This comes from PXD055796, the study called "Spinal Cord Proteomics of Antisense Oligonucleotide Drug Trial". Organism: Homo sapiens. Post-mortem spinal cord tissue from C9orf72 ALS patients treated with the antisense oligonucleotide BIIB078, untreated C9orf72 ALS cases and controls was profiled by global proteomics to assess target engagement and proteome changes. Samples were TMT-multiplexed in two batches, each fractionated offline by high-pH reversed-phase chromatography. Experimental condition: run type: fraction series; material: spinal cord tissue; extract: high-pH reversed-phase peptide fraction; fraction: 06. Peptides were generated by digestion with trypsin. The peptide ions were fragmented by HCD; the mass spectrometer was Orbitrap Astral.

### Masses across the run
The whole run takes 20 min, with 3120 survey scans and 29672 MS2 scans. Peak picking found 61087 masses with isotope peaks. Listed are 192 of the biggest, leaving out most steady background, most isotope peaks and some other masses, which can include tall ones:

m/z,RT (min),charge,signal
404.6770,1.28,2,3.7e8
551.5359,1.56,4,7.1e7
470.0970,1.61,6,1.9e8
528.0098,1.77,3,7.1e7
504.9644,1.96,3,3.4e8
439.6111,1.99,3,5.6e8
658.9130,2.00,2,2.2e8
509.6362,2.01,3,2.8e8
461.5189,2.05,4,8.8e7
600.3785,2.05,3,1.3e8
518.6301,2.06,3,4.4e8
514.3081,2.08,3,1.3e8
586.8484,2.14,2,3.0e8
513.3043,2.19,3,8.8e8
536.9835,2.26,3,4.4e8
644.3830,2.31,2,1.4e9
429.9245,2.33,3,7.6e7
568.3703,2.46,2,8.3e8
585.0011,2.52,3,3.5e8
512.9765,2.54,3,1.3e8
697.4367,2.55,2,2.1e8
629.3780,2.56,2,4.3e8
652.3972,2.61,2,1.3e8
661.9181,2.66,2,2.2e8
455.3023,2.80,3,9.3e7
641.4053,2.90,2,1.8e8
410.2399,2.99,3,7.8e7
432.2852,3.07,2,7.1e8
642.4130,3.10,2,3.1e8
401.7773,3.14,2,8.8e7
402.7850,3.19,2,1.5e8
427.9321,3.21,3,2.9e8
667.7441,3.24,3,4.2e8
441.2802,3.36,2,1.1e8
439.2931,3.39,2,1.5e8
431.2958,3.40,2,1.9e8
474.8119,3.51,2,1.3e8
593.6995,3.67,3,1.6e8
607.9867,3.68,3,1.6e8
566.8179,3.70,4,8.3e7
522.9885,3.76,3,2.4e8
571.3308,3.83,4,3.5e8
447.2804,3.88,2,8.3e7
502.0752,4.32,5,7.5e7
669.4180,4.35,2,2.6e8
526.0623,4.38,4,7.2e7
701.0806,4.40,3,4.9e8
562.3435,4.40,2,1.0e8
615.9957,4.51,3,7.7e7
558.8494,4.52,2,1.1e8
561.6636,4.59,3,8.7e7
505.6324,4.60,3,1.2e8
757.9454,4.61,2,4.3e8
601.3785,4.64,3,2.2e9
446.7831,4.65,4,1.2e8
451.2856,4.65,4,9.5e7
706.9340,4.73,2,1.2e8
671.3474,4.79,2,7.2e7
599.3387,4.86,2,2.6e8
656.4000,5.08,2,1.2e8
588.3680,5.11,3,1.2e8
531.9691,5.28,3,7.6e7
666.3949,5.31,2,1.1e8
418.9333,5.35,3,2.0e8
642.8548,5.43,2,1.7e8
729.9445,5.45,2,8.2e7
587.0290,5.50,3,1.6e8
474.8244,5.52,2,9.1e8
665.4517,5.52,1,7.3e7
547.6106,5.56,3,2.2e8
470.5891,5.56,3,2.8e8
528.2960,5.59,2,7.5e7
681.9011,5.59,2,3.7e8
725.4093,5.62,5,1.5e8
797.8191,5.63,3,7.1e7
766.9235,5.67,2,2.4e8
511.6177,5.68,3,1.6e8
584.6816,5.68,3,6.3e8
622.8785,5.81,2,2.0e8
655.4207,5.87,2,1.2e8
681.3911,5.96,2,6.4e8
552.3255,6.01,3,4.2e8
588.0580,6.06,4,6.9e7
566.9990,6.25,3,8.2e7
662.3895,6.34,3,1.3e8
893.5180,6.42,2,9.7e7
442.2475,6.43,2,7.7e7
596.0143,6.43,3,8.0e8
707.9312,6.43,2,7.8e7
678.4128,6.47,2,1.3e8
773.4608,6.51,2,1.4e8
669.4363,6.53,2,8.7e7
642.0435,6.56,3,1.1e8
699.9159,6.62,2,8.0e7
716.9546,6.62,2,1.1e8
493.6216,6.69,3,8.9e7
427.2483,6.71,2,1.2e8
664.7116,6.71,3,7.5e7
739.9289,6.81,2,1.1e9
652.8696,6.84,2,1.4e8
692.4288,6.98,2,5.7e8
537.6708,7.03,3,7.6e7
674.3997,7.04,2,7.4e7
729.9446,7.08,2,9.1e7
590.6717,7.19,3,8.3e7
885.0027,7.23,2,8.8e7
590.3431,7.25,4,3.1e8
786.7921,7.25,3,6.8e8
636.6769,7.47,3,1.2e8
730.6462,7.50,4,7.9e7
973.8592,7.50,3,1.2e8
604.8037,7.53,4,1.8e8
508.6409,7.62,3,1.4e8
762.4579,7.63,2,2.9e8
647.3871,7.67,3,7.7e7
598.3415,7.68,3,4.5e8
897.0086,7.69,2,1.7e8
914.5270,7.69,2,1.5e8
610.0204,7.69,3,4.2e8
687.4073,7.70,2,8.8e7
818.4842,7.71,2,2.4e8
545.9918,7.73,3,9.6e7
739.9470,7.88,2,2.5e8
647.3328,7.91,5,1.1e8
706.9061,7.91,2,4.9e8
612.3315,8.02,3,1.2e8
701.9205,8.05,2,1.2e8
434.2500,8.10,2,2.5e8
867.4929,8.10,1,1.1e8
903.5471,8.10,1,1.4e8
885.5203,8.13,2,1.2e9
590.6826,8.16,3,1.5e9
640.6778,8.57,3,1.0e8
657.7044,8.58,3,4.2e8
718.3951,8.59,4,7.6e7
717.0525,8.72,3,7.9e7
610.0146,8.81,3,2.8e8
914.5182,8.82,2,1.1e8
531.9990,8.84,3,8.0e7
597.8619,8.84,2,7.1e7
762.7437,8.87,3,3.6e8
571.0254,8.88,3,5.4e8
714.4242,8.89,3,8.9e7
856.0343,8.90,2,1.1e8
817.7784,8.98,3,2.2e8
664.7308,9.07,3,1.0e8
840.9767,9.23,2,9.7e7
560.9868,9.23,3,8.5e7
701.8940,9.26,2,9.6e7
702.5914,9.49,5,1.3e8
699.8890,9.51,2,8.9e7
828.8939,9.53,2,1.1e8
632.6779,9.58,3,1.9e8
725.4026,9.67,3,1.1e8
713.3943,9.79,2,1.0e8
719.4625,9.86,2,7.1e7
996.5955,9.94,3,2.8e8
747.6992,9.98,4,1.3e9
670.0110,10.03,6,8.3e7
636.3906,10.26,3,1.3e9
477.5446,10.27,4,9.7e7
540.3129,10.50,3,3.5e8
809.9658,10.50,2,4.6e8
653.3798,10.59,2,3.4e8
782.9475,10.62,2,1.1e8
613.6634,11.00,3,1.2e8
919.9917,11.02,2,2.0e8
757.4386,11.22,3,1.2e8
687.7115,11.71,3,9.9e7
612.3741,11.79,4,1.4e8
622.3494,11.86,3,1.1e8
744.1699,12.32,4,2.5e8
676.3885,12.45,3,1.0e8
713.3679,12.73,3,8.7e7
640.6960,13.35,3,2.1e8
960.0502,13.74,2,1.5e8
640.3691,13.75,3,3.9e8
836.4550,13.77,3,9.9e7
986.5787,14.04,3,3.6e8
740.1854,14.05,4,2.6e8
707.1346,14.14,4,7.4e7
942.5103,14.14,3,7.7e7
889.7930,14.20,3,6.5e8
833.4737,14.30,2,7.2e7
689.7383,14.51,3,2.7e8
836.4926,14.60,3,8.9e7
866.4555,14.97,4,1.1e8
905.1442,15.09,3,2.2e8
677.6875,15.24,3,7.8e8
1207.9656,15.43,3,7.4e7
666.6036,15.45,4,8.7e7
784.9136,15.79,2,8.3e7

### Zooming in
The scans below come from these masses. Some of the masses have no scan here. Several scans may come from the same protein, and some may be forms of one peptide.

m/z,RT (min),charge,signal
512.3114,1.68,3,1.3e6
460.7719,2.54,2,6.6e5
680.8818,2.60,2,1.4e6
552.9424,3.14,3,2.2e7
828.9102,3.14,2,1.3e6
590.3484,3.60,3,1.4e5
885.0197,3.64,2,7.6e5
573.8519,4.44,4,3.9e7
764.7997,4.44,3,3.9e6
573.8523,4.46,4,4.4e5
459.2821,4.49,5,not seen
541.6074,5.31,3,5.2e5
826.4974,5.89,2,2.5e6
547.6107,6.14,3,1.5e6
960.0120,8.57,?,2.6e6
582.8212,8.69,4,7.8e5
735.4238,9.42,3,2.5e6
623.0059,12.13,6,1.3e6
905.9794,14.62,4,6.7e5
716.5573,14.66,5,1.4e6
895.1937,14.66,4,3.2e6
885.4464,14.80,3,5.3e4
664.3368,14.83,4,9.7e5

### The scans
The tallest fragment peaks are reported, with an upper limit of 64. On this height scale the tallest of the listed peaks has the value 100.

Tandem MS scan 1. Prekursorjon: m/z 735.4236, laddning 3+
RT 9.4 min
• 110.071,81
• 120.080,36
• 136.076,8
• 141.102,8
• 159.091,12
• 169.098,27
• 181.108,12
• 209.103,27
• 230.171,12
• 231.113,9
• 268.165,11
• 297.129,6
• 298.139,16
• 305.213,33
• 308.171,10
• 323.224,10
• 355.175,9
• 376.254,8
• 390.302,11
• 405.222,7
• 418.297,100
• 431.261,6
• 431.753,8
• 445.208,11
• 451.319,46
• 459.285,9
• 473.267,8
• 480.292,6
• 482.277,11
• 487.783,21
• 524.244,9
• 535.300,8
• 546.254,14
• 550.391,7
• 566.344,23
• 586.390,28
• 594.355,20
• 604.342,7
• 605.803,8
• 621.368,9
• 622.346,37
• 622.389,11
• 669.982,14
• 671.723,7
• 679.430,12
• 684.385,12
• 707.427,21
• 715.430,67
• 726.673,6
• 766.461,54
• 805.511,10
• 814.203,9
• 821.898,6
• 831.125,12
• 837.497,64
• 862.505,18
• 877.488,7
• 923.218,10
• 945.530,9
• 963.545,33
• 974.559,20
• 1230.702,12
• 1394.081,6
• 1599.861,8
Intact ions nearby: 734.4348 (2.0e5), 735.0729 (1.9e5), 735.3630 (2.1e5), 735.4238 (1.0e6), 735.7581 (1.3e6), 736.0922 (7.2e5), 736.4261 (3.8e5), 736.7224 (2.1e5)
Peaks accounted for: 451.32 y1, 566.34 y2, 679.43 y3, 766.46 y4, 837.50 y5, 974.56 y6, 487.78 y6²⁺, 621.37 y9²⁺, 418.30 b1, 586.39 b3, 715.43 b4, 862.51 b5, 963.55 b6, 1230.70 b9, 684.39 b10²⁺, 945.53 b6-H2O, 390.30 a1, 141.10 internal-PA-CO, 169.10 internal-PA, 181.11 internal-HA-CO, 209.10 internal-HA, 268.17 internal-PAV, 298.14 internal-PAE, 308.17 internal-AVH, 405.22 internal-PAVH, 445.21 internal-PAEF, 546.25 internal-PAEFT, 110.07 immonium H, 120.08 immonium F, 305.21 intact tag
Top hit: [+304.2071]-LPAEFTPAVHASLDK[+304.2071] (confidence 99%)
Source protein: Hemoglobin subunit alpha (HBA1, P69905) (or a close relative)

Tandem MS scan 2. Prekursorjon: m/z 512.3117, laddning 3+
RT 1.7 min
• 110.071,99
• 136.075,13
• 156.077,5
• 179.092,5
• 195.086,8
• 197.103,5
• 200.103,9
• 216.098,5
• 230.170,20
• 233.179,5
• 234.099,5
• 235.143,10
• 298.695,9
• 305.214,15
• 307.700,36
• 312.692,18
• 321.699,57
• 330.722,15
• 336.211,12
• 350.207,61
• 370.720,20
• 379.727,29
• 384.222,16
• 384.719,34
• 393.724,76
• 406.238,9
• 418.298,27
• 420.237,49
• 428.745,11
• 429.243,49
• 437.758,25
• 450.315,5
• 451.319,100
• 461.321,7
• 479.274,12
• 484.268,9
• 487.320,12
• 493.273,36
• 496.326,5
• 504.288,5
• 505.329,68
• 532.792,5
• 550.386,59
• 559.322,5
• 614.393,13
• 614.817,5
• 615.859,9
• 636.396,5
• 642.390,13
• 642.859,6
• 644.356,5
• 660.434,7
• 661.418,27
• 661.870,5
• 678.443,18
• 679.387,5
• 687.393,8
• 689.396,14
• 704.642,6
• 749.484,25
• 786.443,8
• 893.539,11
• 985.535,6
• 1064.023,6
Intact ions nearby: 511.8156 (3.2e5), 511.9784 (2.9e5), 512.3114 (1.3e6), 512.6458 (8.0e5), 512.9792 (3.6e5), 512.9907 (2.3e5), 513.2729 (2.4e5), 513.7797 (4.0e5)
Peaks accounted for: 451.32 y1, 550.39 y2, 678.44 y3, 749.48 y4, 893.54 y6, 559.32 y8²⁺, 418.30 b1, 505.33 b2, 642.39 b3, 321.70 b3²⁺, 350.21 b4²⁺, 786.44 b5, 393.72 b5²⁺, 429.24 b6²⁺, 985.54 b7, 493.27 b7²⁺, 660.43 y3-H2O, 661.42 y3-NH3, 487.32 b2-H2O, 312.69 b3-H2O²⁺, 384.72 b5-H2O²⁺, 420.24 b6-H2O²⁺, 484.27 b7-H2O²⁺, 614.39 a3, 195.09 internal-HG, 200.10 internal-AQ, 216.10 internal-GSA, 110.07 immonium H, 305.21 intact tag
Top hit: [+304.2071]-LSHGSAQVK[+304.2071] (confidence 99%)
Source protein: Hemoglobin subunit alpha (HBA1, P69905) (or a close relative)

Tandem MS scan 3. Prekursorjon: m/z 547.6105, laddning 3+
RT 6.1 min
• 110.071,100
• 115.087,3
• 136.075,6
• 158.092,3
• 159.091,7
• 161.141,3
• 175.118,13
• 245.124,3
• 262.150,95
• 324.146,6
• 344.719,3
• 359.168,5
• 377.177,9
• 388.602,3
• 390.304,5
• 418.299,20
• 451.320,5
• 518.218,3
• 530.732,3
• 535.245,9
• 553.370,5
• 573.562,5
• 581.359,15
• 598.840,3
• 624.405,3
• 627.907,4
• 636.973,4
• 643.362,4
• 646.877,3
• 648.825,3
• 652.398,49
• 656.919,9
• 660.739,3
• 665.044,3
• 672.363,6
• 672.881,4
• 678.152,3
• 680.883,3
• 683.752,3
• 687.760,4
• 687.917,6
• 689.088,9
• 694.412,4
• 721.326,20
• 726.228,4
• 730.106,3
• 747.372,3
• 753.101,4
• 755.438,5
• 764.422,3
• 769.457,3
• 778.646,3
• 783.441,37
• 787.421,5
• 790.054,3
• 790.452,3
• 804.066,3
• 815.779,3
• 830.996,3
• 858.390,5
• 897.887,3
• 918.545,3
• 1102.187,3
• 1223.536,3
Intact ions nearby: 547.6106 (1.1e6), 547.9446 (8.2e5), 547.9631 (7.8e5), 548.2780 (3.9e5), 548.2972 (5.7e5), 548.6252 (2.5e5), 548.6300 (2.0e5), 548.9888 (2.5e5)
Peaks accounted for: 175.12 y1, 262.15 y2, 377.18 y3, 535.25 y5, 721.33 y6, 858.39 y7, 530.73 y9²⁺, 1223.54 y10, 418.30 b1, 581.36 b2, 652.40 b3, 783.44 b4, 158.09 y1-NH3, 245.12 y2-NH3, 359.17 y3-H2O, 518.22 y5-NH3, 390.30 a1, 553.37 a2, 624.41 a3, 755.44 a4, 324.15 internal-HW, 110.07 immonium H, 136.08 immonium Y, 159.09 immonium W
Top hit: [+304.2071]-IYAMHWGTDSR (confidence 99%)
Source protein: Guanine nucleotide-binding protein G(I)/G(S)/G(T) subunit beta-2 (GNB2, P62879) (or a close relative)

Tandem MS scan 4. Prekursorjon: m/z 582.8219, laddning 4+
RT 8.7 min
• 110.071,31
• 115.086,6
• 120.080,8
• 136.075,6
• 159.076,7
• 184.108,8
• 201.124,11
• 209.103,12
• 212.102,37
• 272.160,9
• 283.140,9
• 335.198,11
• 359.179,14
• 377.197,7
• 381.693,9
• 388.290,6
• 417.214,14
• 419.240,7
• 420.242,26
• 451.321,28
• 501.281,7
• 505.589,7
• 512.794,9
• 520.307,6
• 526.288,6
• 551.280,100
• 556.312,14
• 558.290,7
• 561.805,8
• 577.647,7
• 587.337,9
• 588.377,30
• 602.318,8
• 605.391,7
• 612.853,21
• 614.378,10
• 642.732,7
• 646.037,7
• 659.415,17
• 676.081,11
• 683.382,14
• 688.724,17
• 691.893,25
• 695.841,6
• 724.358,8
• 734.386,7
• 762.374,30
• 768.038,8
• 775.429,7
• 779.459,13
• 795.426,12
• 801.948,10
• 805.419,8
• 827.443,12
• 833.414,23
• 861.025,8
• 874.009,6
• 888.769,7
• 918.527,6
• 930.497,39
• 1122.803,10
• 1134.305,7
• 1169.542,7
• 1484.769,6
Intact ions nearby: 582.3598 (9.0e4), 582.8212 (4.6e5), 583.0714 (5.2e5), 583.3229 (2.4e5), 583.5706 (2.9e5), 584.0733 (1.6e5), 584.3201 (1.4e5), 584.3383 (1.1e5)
Peaks accounted for: 451.32 y1, 588.38 y2, 659.42 y3, 512.79 y6²⁺, 556.31 y7²⁺, 612.85 y8²⁺, 691.89 y10²⁺, 420.24 b1, 551.28 b2, 762.37 b4, 833.41 b5, 683.38 y10-NH3²⁺, 775.43 y12-NH3²⁺, 734.39 a4, 805.42 a5, 159.08 internal-SA, 184.11 internal-PN-CO, 201.12 internal-LS, 209.10 internal-HA, 212.10 internal-PN, 272.16 internal-ALS, 283.14 internal-PNA, 110.07 immonium H
Top hit: [+304.2071]-DMPNALSALSDLHAHK[+304.2071] (confidence 99%)
Source protein: Hemoglobin subunit alpha (HBA1, P69905) (or a close relative)

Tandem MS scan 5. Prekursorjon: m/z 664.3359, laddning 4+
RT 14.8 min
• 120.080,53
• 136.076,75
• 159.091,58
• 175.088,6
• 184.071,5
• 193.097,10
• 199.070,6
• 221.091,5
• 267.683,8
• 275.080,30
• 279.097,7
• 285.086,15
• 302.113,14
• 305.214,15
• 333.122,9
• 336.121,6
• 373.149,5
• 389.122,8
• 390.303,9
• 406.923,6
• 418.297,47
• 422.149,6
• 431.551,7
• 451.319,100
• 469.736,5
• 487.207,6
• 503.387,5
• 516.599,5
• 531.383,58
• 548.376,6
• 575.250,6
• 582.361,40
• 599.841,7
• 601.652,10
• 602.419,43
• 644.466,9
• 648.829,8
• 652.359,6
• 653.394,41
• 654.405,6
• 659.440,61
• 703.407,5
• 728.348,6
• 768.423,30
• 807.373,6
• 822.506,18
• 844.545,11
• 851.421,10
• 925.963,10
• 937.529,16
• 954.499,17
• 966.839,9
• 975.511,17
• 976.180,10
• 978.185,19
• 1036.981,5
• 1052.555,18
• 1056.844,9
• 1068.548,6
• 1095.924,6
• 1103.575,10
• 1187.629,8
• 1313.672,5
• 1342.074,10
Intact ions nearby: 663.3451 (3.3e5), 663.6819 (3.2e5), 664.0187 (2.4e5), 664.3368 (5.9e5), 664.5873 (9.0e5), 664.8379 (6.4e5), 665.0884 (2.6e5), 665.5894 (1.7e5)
Peaks accounted for: 451.32 y1, 582.36 y2, 653.39 y3, 768.42 y4, 954.50 y5, 728.35 y9²⁺, 418.30 b1, 531.38 b2, 602.42 b3, 659.44 b4, 822.51 b5, 937.53 b6, 1052.56 b7, 1313.67 b9, 390.30 a1, 503.39 a2, 193.10 internal-GY-CO, 221.09 internal-GY, 275.08 internal-NC[+57.0215], 279.10 internal-YD, 302.11 internal-WD, 336.12 internal-GYD, 373.15 internal-WDA, 389.12 internal-NC[+57.0215]N, 422.15 internal-FNC[+57.0215], 120.08 immonium F, 136.08 immonium Y, 159.09 immonium W, 305.21 intact tag
Top hit: [+304.2071]-LLAGYDDFNC[+57.0215]NIWDAMK[+304.2071] (confidence 99%)
Source protein: Guanine nucleotide-binding protein G(I)/G(S)/G(T) subunit beta-2 (GNB2, P62879)

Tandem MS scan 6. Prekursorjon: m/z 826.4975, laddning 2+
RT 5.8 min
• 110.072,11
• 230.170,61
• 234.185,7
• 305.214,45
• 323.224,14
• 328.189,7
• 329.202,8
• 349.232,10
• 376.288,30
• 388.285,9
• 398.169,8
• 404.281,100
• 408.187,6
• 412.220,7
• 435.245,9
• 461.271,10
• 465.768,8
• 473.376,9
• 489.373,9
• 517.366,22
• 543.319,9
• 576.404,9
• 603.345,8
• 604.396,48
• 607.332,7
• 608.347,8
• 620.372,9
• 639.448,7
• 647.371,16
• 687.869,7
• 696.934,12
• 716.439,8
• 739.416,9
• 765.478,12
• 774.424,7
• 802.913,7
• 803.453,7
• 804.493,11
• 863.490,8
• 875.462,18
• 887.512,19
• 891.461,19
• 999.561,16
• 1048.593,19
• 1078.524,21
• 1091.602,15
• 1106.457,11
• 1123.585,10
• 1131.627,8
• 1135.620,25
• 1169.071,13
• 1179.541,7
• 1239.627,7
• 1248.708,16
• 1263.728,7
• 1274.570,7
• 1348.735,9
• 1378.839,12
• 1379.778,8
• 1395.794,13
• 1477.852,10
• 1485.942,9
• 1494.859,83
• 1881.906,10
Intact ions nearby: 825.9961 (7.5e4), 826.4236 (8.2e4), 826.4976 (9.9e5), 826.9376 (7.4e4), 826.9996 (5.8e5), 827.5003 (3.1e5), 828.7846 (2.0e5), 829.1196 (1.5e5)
Peaks accounted for: 765.48 y4, 1048.59 y7, 1135.62 y8, 1248.71 y9, 404.28 b1, 517.37 b2, 604.40 b3, 887.51 b6, 376.29 a1, 489.37 a2, 576.40 a3, 305.21 intact tag
Top hit: [+304.2071]-VLSPADK[+304.2071]TNV (confidence 55%)
Source protein: Hemoglobin subunit alpha (HBA1, P69905) (or a close relative), if the peptide is right

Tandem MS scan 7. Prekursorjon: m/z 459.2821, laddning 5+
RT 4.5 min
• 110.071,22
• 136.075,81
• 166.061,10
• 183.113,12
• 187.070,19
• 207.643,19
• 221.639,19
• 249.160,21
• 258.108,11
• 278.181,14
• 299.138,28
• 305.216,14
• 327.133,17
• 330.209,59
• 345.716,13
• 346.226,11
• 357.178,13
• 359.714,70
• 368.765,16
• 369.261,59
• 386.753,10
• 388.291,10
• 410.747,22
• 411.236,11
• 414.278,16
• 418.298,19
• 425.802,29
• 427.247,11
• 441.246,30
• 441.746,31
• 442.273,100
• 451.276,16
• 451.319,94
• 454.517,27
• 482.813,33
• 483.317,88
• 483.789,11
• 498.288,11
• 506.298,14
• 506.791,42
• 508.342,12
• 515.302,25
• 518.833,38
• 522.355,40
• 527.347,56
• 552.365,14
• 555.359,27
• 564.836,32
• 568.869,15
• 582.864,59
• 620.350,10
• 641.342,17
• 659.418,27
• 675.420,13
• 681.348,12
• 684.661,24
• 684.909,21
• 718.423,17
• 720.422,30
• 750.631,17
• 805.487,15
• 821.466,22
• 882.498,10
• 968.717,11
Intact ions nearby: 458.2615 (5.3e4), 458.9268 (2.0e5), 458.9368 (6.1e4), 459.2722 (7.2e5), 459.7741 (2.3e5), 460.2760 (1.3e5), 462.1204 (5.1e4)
Peaks accounted for: 451.32 y1, 522.36 y2, 659.42 y3, 330.21 y3²⁺, 386.75 y4²⁺, 451.28 y5²⁺, 515.30 y6²⁺, 564.84 y7²⁺, 369.26 b1²⁺, 425.80 b2²⁺, 483.32 b3²⁺, 518.83 b4²⁺, 582.86 b5²⁺, 442.27 y5-H2O²⁺, 506.30 y6-H2O²⁺, 506.79 y6-NH3²⁺, 620.35 y8-NH3²⁺, 187.07 internal-DA, 258.11 internal-QE, 357.18 internal-VQE, 110.07 immonium H, 305.22 intact tag
Top hit: [+304.2071]-K[+304.2071]LDAQVQELHAK[+304.2071] (confidence 99%)
Source protein: Myosin-10 (MYH10, P35580)

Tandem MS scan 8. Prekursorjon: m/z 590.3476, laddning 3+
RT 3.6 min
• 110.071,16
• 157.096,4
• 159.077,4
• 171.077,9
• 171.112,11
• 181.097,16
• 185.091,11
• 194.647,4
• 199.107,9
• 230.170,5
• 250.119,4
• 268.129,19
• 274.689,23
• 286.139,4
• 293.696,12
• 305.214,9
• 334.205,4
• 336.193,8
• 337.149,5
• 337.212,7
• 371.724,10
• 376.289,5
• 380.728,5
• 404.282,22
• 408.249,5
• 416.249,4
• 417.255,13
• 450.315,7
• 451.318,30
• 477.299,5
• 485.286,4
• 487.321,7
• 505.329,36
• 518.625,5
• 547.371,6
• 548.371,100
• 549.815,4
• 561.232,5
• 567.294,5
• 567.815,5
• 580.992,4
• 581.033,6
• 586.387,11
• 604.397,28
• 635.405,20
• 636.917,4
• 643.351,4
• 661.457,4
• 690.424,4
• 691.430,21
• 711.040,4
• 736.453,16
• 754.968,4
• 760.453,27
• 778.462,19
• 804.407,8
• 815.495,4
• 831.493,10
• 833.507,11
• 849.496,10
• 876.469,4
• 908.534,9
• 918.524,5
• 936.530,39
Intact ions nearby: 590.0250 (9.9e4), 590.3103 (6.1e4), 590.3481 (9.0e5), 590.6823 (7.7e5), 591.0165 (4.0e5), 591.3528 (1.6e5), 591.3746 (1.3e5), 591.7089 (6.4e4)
Peaks accounted for: 451.32 y1, 548.37 y2, 274.69 y2²⁺, 635.41 y3, 736.45 y4, 833.51 y5, 417.26 y5²⁺, 404.28 b1, 505.33 b2, 604.40 b3, 691.43 b4, 778.46 b5, 849.50 b6, 936.53 b7, 815.50 y5-H2O, 408.25 y5-H2O²⁺, 487.32 b2-H2O, 586.39 b3-H2O, 760.45 b5-H2O, 831.49 b6-H2O, 918.52 b7-H2O, 376.29 a1, 908.53 a7, 157.10 internal-SP-CO, 159.08 internal-SA, 171.11 internal-PT-CO, 181.10 internal-PT-H2O, 185.09 internal-SP, 199.11 internal-PT, 268.13 internal-SPT-H2O, 286.14 internal-SPT, 305.21 intact tag
Top hit: [+304.2071]-VTVSSASPTSPK[+304.2071] (confidence 99%)
Source protein: Immunoglobulin alpha-2 heavy chain (P0DOX2)

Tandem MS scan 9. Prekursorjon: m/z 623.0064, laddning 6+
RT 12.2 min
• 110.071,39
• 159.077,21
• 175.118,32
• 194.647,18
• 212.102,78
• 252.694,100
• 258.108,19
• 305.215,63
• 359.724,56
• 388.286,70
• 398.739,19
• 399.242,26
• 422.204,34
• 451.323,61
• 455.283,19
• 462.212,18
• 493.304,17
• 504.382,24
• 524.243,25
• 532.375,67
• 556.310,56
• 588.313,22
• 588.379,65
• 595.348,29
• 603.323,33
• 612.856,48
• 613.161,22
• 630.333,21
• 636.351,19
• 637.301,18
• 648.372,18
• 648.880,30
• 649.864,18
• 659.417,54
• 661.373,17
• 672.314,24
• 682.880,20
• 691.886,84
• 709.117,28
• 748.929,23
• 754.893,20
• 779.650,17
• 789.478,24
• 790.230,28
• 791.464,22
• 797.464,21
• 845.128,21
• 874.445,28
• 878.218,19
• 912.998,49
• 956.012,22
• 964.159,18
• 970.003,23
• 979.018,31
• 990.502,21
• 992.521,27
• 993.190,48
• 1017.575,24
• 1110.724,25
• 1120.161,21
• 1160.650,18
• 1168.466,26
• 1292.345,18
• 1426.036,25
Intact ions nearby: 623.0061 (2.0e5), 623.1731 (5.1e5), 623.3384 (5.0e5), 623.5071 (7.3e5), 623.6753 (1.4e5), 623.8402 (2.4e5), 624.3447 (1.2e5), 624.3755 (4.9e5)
Relative to scan 4, the neutral mass is about 1404.74 Da heavier. The peaks in common include scan 4's y1, y2, y3, y7²⁺, y8²⁺ and y10²⁺.
Peaks accounted for: 451.32 y1, 588.38 y2, 659.42 y3, 398.74 y4²⁺, 455.28 y5²⁺, 556.31 y7²⁺, 612.86 y8²⁺, 648.37 y9²⁺, 691.89 y10²⁺, 532.38 b2, 359.72 b4²⁺, 789.48 b5, 913.00 b15²⁺, 682.88 y10-H2O²⁺, 493.30 b7-H2O²⁺, 970.00 b16-NH3²⁺, 504.38 a2, 258.11 internal-ADA, 110.07 immonium H, 305.22 intact tag
Top hit: K[+304.2071]VADALTNAVAHVDDMPNALSALSDLHAHK[+304.2071] (confidence 75%); alternatively [+304.2071]-KVADALTNAVAHVDDMPNALSALSDLHAHK[+304.2071] (confidence 10%)
Source protein: Hemoglobin subunit alpha (HBA1, P69905) (or a close relative)

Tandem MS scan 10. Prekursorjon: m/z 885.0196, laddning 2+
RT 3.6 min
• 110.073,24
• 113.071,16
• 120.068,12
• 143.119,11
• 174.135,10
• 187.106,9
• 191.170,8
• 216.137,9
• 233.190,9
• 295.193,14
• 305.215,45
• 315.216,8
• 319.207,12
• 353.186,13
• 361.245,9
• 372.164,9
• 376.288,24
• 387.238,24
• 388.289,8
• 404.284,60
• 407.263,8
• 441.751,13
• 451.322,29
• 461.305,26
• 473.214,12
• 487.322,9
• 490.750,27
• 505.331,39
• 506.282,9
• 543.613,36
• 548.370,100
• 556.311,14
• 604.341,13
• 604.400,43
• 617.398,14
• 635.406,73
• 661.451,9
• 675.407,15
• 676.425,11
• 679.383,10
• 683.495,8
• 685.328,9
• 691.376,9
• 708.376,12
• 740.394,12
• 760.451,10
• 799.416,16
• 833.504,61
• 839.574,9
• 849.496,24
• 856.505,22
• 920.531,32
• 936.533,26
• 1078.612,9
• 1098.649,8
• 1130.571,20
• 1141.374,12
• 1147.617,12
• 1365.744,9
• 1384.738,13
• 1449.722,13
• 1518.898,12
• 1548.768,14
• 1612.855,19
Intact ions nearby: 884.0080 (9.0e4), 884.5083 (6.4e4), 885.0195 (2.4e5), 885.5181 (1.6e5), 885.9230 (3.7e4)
Same neutral mass as scan 8, in a different charge state and at about the same time. Shared peaks include that scan's b2, b3, b6, b7, y1, y2, y3 and y5.
Peaks accounted for: 451.32 y1, 548.37 y2, 635.41 y3, 833.50 y5, 920.53 y6, 1078.61 y8, 1365.74 y11, 404.28 b1, 505.33 b2, 604.40 b3, 849.50 b6, 936.53 b7, 617.40 y3-H2O, 1147.62 y9-H2O, 487.32 b2-H2O, 760.45 b5-H2O, 376.29 a1, 187.11 internal-VS, 305.22 intact tag
Top hit: [+304.2071]-VTVSSASPTSPK[+304.2071] (confidence 99%)
Source protein: Immunoglobulin alpha-2 heavy chain (P0DOX2)

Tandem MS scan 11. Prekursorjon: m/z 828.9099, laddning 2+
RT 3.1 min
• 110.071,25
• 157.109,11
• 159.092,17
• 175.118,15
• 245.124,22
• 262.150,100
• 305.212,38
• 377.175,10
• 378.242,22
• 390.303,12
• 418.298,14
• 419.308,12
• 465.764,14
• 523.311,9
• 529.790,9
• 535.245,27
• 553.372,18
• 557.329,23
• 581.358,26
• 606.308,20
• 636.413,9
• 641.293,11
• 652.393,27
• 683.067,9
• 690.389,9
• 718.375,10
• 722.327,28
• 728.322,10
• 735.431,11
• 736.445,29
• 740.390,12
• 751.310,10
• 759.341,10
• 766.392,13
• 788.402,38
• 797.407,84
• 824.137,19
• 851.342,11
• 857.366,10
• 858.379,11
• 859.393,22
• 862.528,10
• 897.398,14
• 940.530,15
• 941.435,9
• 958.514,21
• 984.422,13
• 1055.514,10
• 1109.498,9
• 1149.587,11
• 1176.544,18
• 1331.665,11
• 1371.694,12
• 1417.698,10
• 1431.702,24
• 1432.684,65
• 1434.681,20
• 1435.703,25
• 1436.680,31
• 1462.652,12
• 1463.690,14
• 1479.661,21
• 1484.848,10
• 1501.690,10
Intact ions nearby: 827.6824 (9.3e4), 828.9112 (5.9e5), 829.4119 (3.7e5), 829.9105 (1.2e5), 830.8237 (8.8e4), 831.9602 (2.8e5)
Against scan 3, the neutral mass is about 16.00 Da heavier. Shared peaks include that scan's b1, b2, b3, y1, y2, y3, y5 and y7.
Peaks accounted for: 175.12 y1, 262.15 y2, 377.18 y3, 535.25 y5, 858.38 y7, 418.30 b1, 581.36 b2, 652.39 b3, 157.11 y1-H2O, 245.12 y2-NH3, 735.43 b4-CH4SO, 1331.67 b9-CH4SO, 390.30 a1, 110.07 immonium H, 159.09 immonium W, 305.21 intact tag
Top hit: [+304.2071]-IYAM[+15.9949]HWGTDSR (confidence 99%)
Source protein: Guanine nucleotide-binding protein G(I)/G(S)/G(T) subunit beta-2 (GNB2, P62879) (or a close relative)

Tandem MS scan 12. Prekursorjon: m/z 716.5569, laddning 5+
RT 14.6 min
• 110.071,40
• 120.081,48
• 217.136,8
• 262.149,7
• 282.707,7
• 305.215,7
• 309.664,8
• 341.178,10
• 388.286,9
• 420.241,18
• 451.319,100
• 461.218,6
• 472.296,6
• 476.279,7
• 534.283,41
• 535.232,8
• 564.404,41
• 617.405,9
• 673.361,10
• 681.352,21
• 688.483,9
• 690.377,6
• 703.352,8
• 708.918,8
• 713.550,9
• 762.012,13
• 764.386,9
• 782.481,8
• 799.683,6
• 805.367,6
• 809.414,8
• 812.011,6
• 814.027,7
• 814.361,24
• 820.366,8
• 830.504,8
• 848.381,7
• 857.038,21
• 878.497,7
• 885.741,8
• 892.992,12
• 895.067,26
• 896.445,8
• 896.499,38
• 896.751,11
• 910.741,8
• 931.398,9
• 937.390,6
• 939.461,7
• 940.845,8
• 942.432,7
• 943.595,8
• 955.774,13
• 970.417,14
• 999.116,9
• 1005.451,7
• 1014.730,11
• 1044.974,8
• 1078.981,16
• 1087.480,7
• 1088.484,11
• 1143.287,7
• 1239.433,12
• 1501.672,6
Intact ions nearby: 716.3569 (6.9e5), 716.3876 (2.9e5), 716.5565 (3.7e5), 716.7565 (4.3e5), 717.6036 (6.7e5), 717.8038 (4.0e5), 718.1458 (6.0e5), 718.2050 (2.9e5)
Peaks accounted for: 451.32 y1, 564.40 y2, 282.71 y2²⁺, 782.48 y4, 420.24 b1, 534.28 b2, 681.35 b3, 809.41 b4, 1501.67 b10, 1087.48 b16²⁺, 814.03 b18³⁺, 857.04 b19³⁺, 1078.98 b16-NH3²⁺, 110.07 immonium H, 120.08 immonium F, 305.22 intact tag, 814.36 b18³⁺ isotope
Top hit: [+304.2071]-DNFQETMEAMHIMGFSHEEILSMLK[+304.2071] at M+2 (confidence 90%)
Source protein: Myosin-10 (MYH10, P35580)

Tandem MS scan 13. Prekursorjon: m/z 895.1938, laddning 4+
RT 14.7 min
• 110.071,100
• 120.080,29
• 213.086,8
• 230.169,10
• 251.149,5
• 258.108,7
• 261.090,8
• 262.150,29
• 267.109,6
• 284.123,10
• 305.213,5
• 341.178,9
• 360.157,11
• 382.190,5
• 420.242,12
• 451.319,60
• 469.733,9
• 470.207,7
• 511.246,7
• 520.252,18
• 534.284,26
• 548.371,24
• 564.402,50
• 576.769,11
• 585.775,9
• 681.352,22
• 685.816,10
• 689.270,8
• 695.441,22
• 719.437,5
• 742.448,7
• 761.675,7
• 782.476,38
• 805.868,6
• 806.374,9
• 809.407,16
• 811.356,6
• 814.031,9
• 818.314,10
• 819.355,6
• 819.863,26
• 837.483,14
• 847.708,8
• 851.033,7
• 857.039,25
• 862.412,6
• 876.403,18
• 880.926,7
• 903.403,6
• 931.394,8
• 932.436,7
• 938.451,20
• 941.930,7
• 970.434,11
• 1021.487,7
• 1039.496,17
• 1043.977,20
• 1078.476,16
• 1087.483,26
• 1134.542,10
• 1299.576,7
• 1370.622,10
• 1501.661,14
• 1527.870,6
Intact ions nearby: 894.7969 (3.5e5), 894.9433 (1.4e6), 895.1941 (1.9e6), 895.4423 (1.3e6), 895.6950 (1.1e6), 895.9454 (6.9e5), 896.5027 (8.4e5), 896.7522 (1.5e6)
Peaks accounted for: 451.32 y1, 564.40 y2, 695.44 y3, 782.48 y4, 420.24 b1, 534.28 b2, 681.35 b3, 809.41 b4, 938.45 b5, 1039.50 b6, 1299.58 b8, 1370.62 b9, 1501.66 b10, 819.86 b11²⁺, 876.40 b12²⁺, 941.93 b13²⁺, 970.43 b14²⁺, 1043.98 b15²⁺, 1087.48 b16²⁺, 814.03 b18³⁺, 857.04 b19³⁺, 932.44 b21³⁺, 1021.49 b6-H2O, 811.36 b11-NH3²⁺, 1078.48 b16-H2O²⁺, 251.15 internal-HI, 258.11 internal-QE, 261.09 internal-ME, 267.11 internal-HE, 382.19 internal-MHI, 110.07 immonium H, 120.08 immonium F, 305.21 intact tag
Top hit: [+304.2071]-DNFQETMEAMHIMGFSHEEILSMLK[+304.2071] at M+1 (confidence 99%)
Source protein: Myosin-10 (MYH10, P35580)

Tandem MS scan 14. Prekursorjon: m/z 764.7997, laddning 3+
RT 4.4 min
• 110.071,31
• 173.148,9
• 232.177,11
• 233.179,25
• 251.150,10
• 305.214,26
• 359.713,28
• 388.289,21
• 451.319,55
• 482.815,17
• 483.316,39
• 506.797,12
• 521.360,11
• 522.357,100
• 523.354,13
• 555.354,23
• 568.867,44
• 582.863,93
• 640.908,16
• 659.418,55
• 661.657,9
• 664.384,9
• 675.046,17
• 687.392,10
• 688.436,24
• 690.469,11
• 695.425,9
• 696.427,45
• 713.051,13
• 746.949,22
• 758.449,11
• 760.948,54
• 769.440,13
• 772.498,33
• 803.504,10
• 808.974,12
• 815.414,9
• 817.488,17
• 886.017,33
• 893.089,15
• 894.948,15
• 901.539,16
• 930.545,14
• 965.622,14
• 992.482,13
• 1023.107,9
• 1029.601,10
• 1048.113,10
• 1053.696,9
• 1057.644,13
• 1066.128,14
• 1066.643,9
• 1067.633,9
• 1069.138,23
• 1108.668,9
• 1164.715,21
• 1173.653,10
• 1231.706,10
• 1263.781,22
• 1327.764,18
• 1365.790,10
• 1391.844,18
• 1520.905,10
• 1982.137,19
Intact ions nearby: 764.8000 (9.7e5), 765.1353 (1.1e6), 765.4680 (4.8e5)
The same neutral mass as scan 7, in a different charge state and at about the same time. The peaks in common include scan 7's b3²⁺, b5²⁺, y1, y2 and y3.
Peaks accounted for: 451.32 y1, 522.36 y2, 659.42 y3, 772.50 y4, 901.54 y5, 1029.60 y6, 1327.76 y9, 664.38 y9²⁺, 965.62 b3, 483.32 b3²⁺, 1164.72 b5, 582.86 b5²⁺, 1263.78 b6, 1391.84 b7, 696.43 b7²⁺, 760.95 b8²⁺, 817.49 b9²⁺, 886.02 b10²⁺, 769.44 y11-H2O²⁺, 808.97 b9-NH3²⁺, 251.15 internal-LH, 110.07 immonium H, 305.21 intact tag
Top hit: [+304.2071]-K[+304.2071]LDAQVQELHAK[+304.2071] (confidence 99%)
Source protein: Myosin-10 (MYH10, P35580)

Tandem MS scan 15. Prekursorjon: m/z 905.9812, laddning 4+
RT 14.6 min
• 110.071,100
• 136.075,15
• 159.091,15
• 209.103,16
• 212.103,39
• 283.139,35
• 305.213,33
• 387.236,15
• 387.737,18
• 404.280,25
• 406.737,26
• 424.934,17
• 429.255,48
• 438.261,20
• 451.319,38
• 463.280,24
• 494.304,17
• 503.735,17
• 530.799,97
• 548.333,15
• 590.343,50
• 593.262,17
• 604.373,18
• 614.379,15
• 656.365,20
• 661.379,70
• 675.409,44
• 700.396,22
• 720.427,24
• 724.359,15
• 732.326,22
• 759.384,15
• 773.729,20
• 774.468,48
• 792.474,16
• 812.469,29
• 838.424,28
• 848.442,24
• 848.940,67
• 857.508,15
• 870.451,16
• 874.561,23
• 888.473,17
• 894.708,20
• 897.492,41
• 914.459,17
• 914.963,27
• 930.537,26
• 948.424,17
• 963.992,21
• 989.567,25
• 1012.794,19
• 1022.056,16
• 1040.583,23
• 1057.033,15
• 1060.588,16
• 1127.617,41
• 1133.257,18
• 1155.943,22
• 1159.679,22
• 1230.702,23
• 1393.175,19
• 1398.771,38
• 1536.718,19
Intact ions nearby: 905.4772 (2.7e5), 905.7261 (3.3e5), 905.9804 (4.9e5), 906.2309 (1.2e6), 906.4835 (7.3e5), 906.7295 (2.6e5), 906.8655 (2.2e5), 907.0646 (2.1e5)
Peaks accounted for: 451.32 y1, 604.37 y2, 675.41 y3, 812.47 y4, 406.74 y4²⁺, 463.28 y5²⁺, 1040.58 y6, 1127.62 y7, 656.37 y9²⁺, 1398.77 y10, 897.49 y14²⁺, 404.28 b1, 590.34 b3, 661.38 b4, 774.47 b5, 989.57 b7, 1060.59 b8, 1159.68 b9, 1230.70 b10, 848.94 b14²⁺, 914.46 b15²⁺, 888.47 y14-H2O²⁺, 857.51 b6-H2O, 209.10 internal-AH, 212.10 internal-PN, 283.14 internal-PNA, 110.07 immonium H, 305.21 intact tag, 914.96 b15²⁺ isotope
Top hit: [+304.2071]-VADALTNAVAHVDDMPNALSALSDLHAH[+15.9949]K[+304.2071] (confidence 99%)
Source protein: Hemoglobin subunit alpha (HBA1, P69905) (or a close relative)

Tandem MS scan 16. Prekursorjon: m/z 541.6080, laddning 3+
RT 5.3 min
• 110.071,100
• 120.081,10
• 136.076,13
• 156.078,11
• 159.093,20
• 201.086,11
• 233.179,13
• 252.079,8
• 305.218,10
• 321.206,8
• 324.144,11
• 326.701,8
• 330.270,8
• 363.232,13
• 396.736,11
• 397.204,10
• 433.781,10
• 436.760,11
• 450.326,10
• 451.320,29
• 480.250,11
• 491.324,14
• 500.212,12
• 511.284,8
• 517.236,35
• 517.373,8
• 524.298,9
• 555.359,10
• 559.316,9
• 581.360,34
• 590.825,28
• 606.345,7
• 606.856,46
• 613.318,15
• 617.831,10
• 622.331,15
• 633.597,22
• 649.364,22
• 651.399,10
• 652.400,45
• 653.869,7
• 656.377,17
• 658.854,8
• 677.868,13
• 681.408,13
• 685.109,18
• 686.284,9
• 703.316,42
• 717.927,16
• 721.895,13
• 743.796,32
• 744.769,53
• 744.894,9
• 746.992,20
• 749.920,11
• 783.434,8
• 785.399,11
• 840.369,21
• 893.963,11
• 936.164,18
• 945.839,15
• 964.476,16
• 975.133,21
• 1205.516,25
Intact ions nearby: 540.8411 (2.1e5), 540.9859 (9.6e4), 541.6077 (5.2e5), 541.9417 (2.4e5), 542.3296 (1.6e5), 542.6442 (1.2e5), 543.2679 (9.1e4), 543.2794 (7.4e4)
Peaks accounted for: 517.24 y5, 703.32 y6, 840.37 y7, 1205.52 y10, 581.36 b2, 652.40 b3, 783.43 b4, 500.21 y5-NH3, 686.28 y6-NH3, 110.07 immonium H, 136.08 immonium Y, 159.09 immonium W
Top hit: [+304.2071]-IYAMHWGT[-18.0106]DSR (confidence 35%); alternatively [+304.2071]-IYAMHWGTDS[-18.0106]R (confidence 30%); alternatively [+304.2071]-IYAMHWGTD[-18.0106]SR (confidence 25%)
Source protein: Guanine nucleotide-binding protein G(I)/G(S)/G(T) subunit beta-2 (GNB2, P62879) (or a close relative)

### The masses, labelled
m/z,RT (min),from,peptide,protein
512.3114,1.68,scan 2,[+304.2071]-LSHGSAQVK[+304.2071],HBA1 (or a close relative)
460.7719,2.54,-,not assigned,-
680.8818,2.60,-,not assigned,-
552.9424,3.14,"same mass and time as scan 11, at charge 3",[+304.2071]-IYAM[+15.9949]HWGTDSR,GNB2 (or a close relative)
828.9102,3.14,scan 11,[+304.2071]-IYAM[+15.9949]HWGTDSR,GNB2 (or a close relative)
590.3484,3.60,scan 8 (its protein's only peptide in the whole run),[+304.2071]-VTVSSASPTSPK[+304.2071],Immunoglobulin alpha-2 heavy chain (P0DOX2) (rests on one peptide)
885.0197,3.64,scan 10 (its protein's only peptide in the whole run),[+304.2071]-VTVSSASPTSPK[+304.2071],Immunoglobulin alpha-2 heavy chain (P0DOX2) (rests on one peptide)
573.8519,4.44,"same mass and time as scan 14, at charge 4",[+304.2071]-K[+304.2071]LDAQVQELHAK[+304.2071],MYH10
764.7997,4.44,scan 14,[+304.2071]-K[+304.2071]LDAQVQELHAK[+304.2071],MYH10
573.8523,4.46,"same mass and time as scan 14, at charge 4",[+304.2071]-K[+304.2071]LDAQVQELHAK[+304.2071],MYH10
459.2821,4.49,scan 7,[+304.2071]-K[+304.2071]LDAQVQELHAK[+304.2071],MYH10
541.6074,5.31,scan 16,[+304.2071]-IYAMHWGT[-18.0106]DSR (site uncertain),GNB2 (or a close relative)
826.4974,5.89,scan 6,[+304.2071]-VLSPADK[+304.2071]TNV (uncertain),"HBA1 (or a close relative), if the peptide is right"
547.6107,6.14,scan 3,[+304.2071]-IYAMHWGTDSR,GNB2 (or a close relative)
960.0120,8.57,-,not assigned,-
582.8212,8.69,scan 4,[+304.2071]-DMPNALSALSDLHAHK[+304.2071],HBA1 (or a close relative)
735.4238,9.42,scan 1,[+304.2071]-LPAEFTPAVHASLDK[+304.2071],HBA1 (or a close relative)
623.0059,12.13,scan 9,K[+304.2071]VADALTNAVAHVDDMPNALSALSDLHAHK[+304.2071] (site uncertain),HBA1 (or a close relative)
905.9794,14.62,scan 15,[+304.2071]-VADALTNAVAHVDDMPNALSALSDLHAH[+15.9949]K[+304.2071],HBA1 (or a close relative)
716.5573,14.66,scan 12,[+304.2071]-DNFQETMEAMHIMGFSHEEILSMLK[+304.2071] at M+2,MYH10
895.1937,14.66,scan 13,[+304.2071]-DNFQETMEAMHIMGFSHEEILSMLK[+304.2071] at M+1,MYH10
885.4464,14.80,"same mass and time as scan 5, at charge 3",[+304.2071]-LLAGYDDFNC[+57.0215]NIWDAMK[+304.2071],GNB2
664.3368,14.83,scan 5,[+304.2071]-LLAGYDDFNC[+57.0215]NIWDAMK[+304.2071],GNB2

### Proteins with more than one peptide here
- Scans 1, 2, 4, 9 and 15: 5 peptides of Hemoglobin subunit alpha (HBA1, P69905). These scans cover residues 49-57, 62-91 and 114-128 of its 142 residues. Scan 6 may belong here too.
- Scans 3, 5, 11 and 16: 2 peptides of Guanine nucleotide-binding protein G(I)/G(S)/G(T) subunit beta-2 (GNB2, P62879). These scans cover residues 58-68 and 285-301 of its 340 residues. 1 of the peptides could also come from a close relative.
- Scans 7, 12, 13 and 14: 2 peptides of Myosin-10 (MYH10, P35580). These scans cover residues 324-348 and 1256-1267 of its 1976 residues.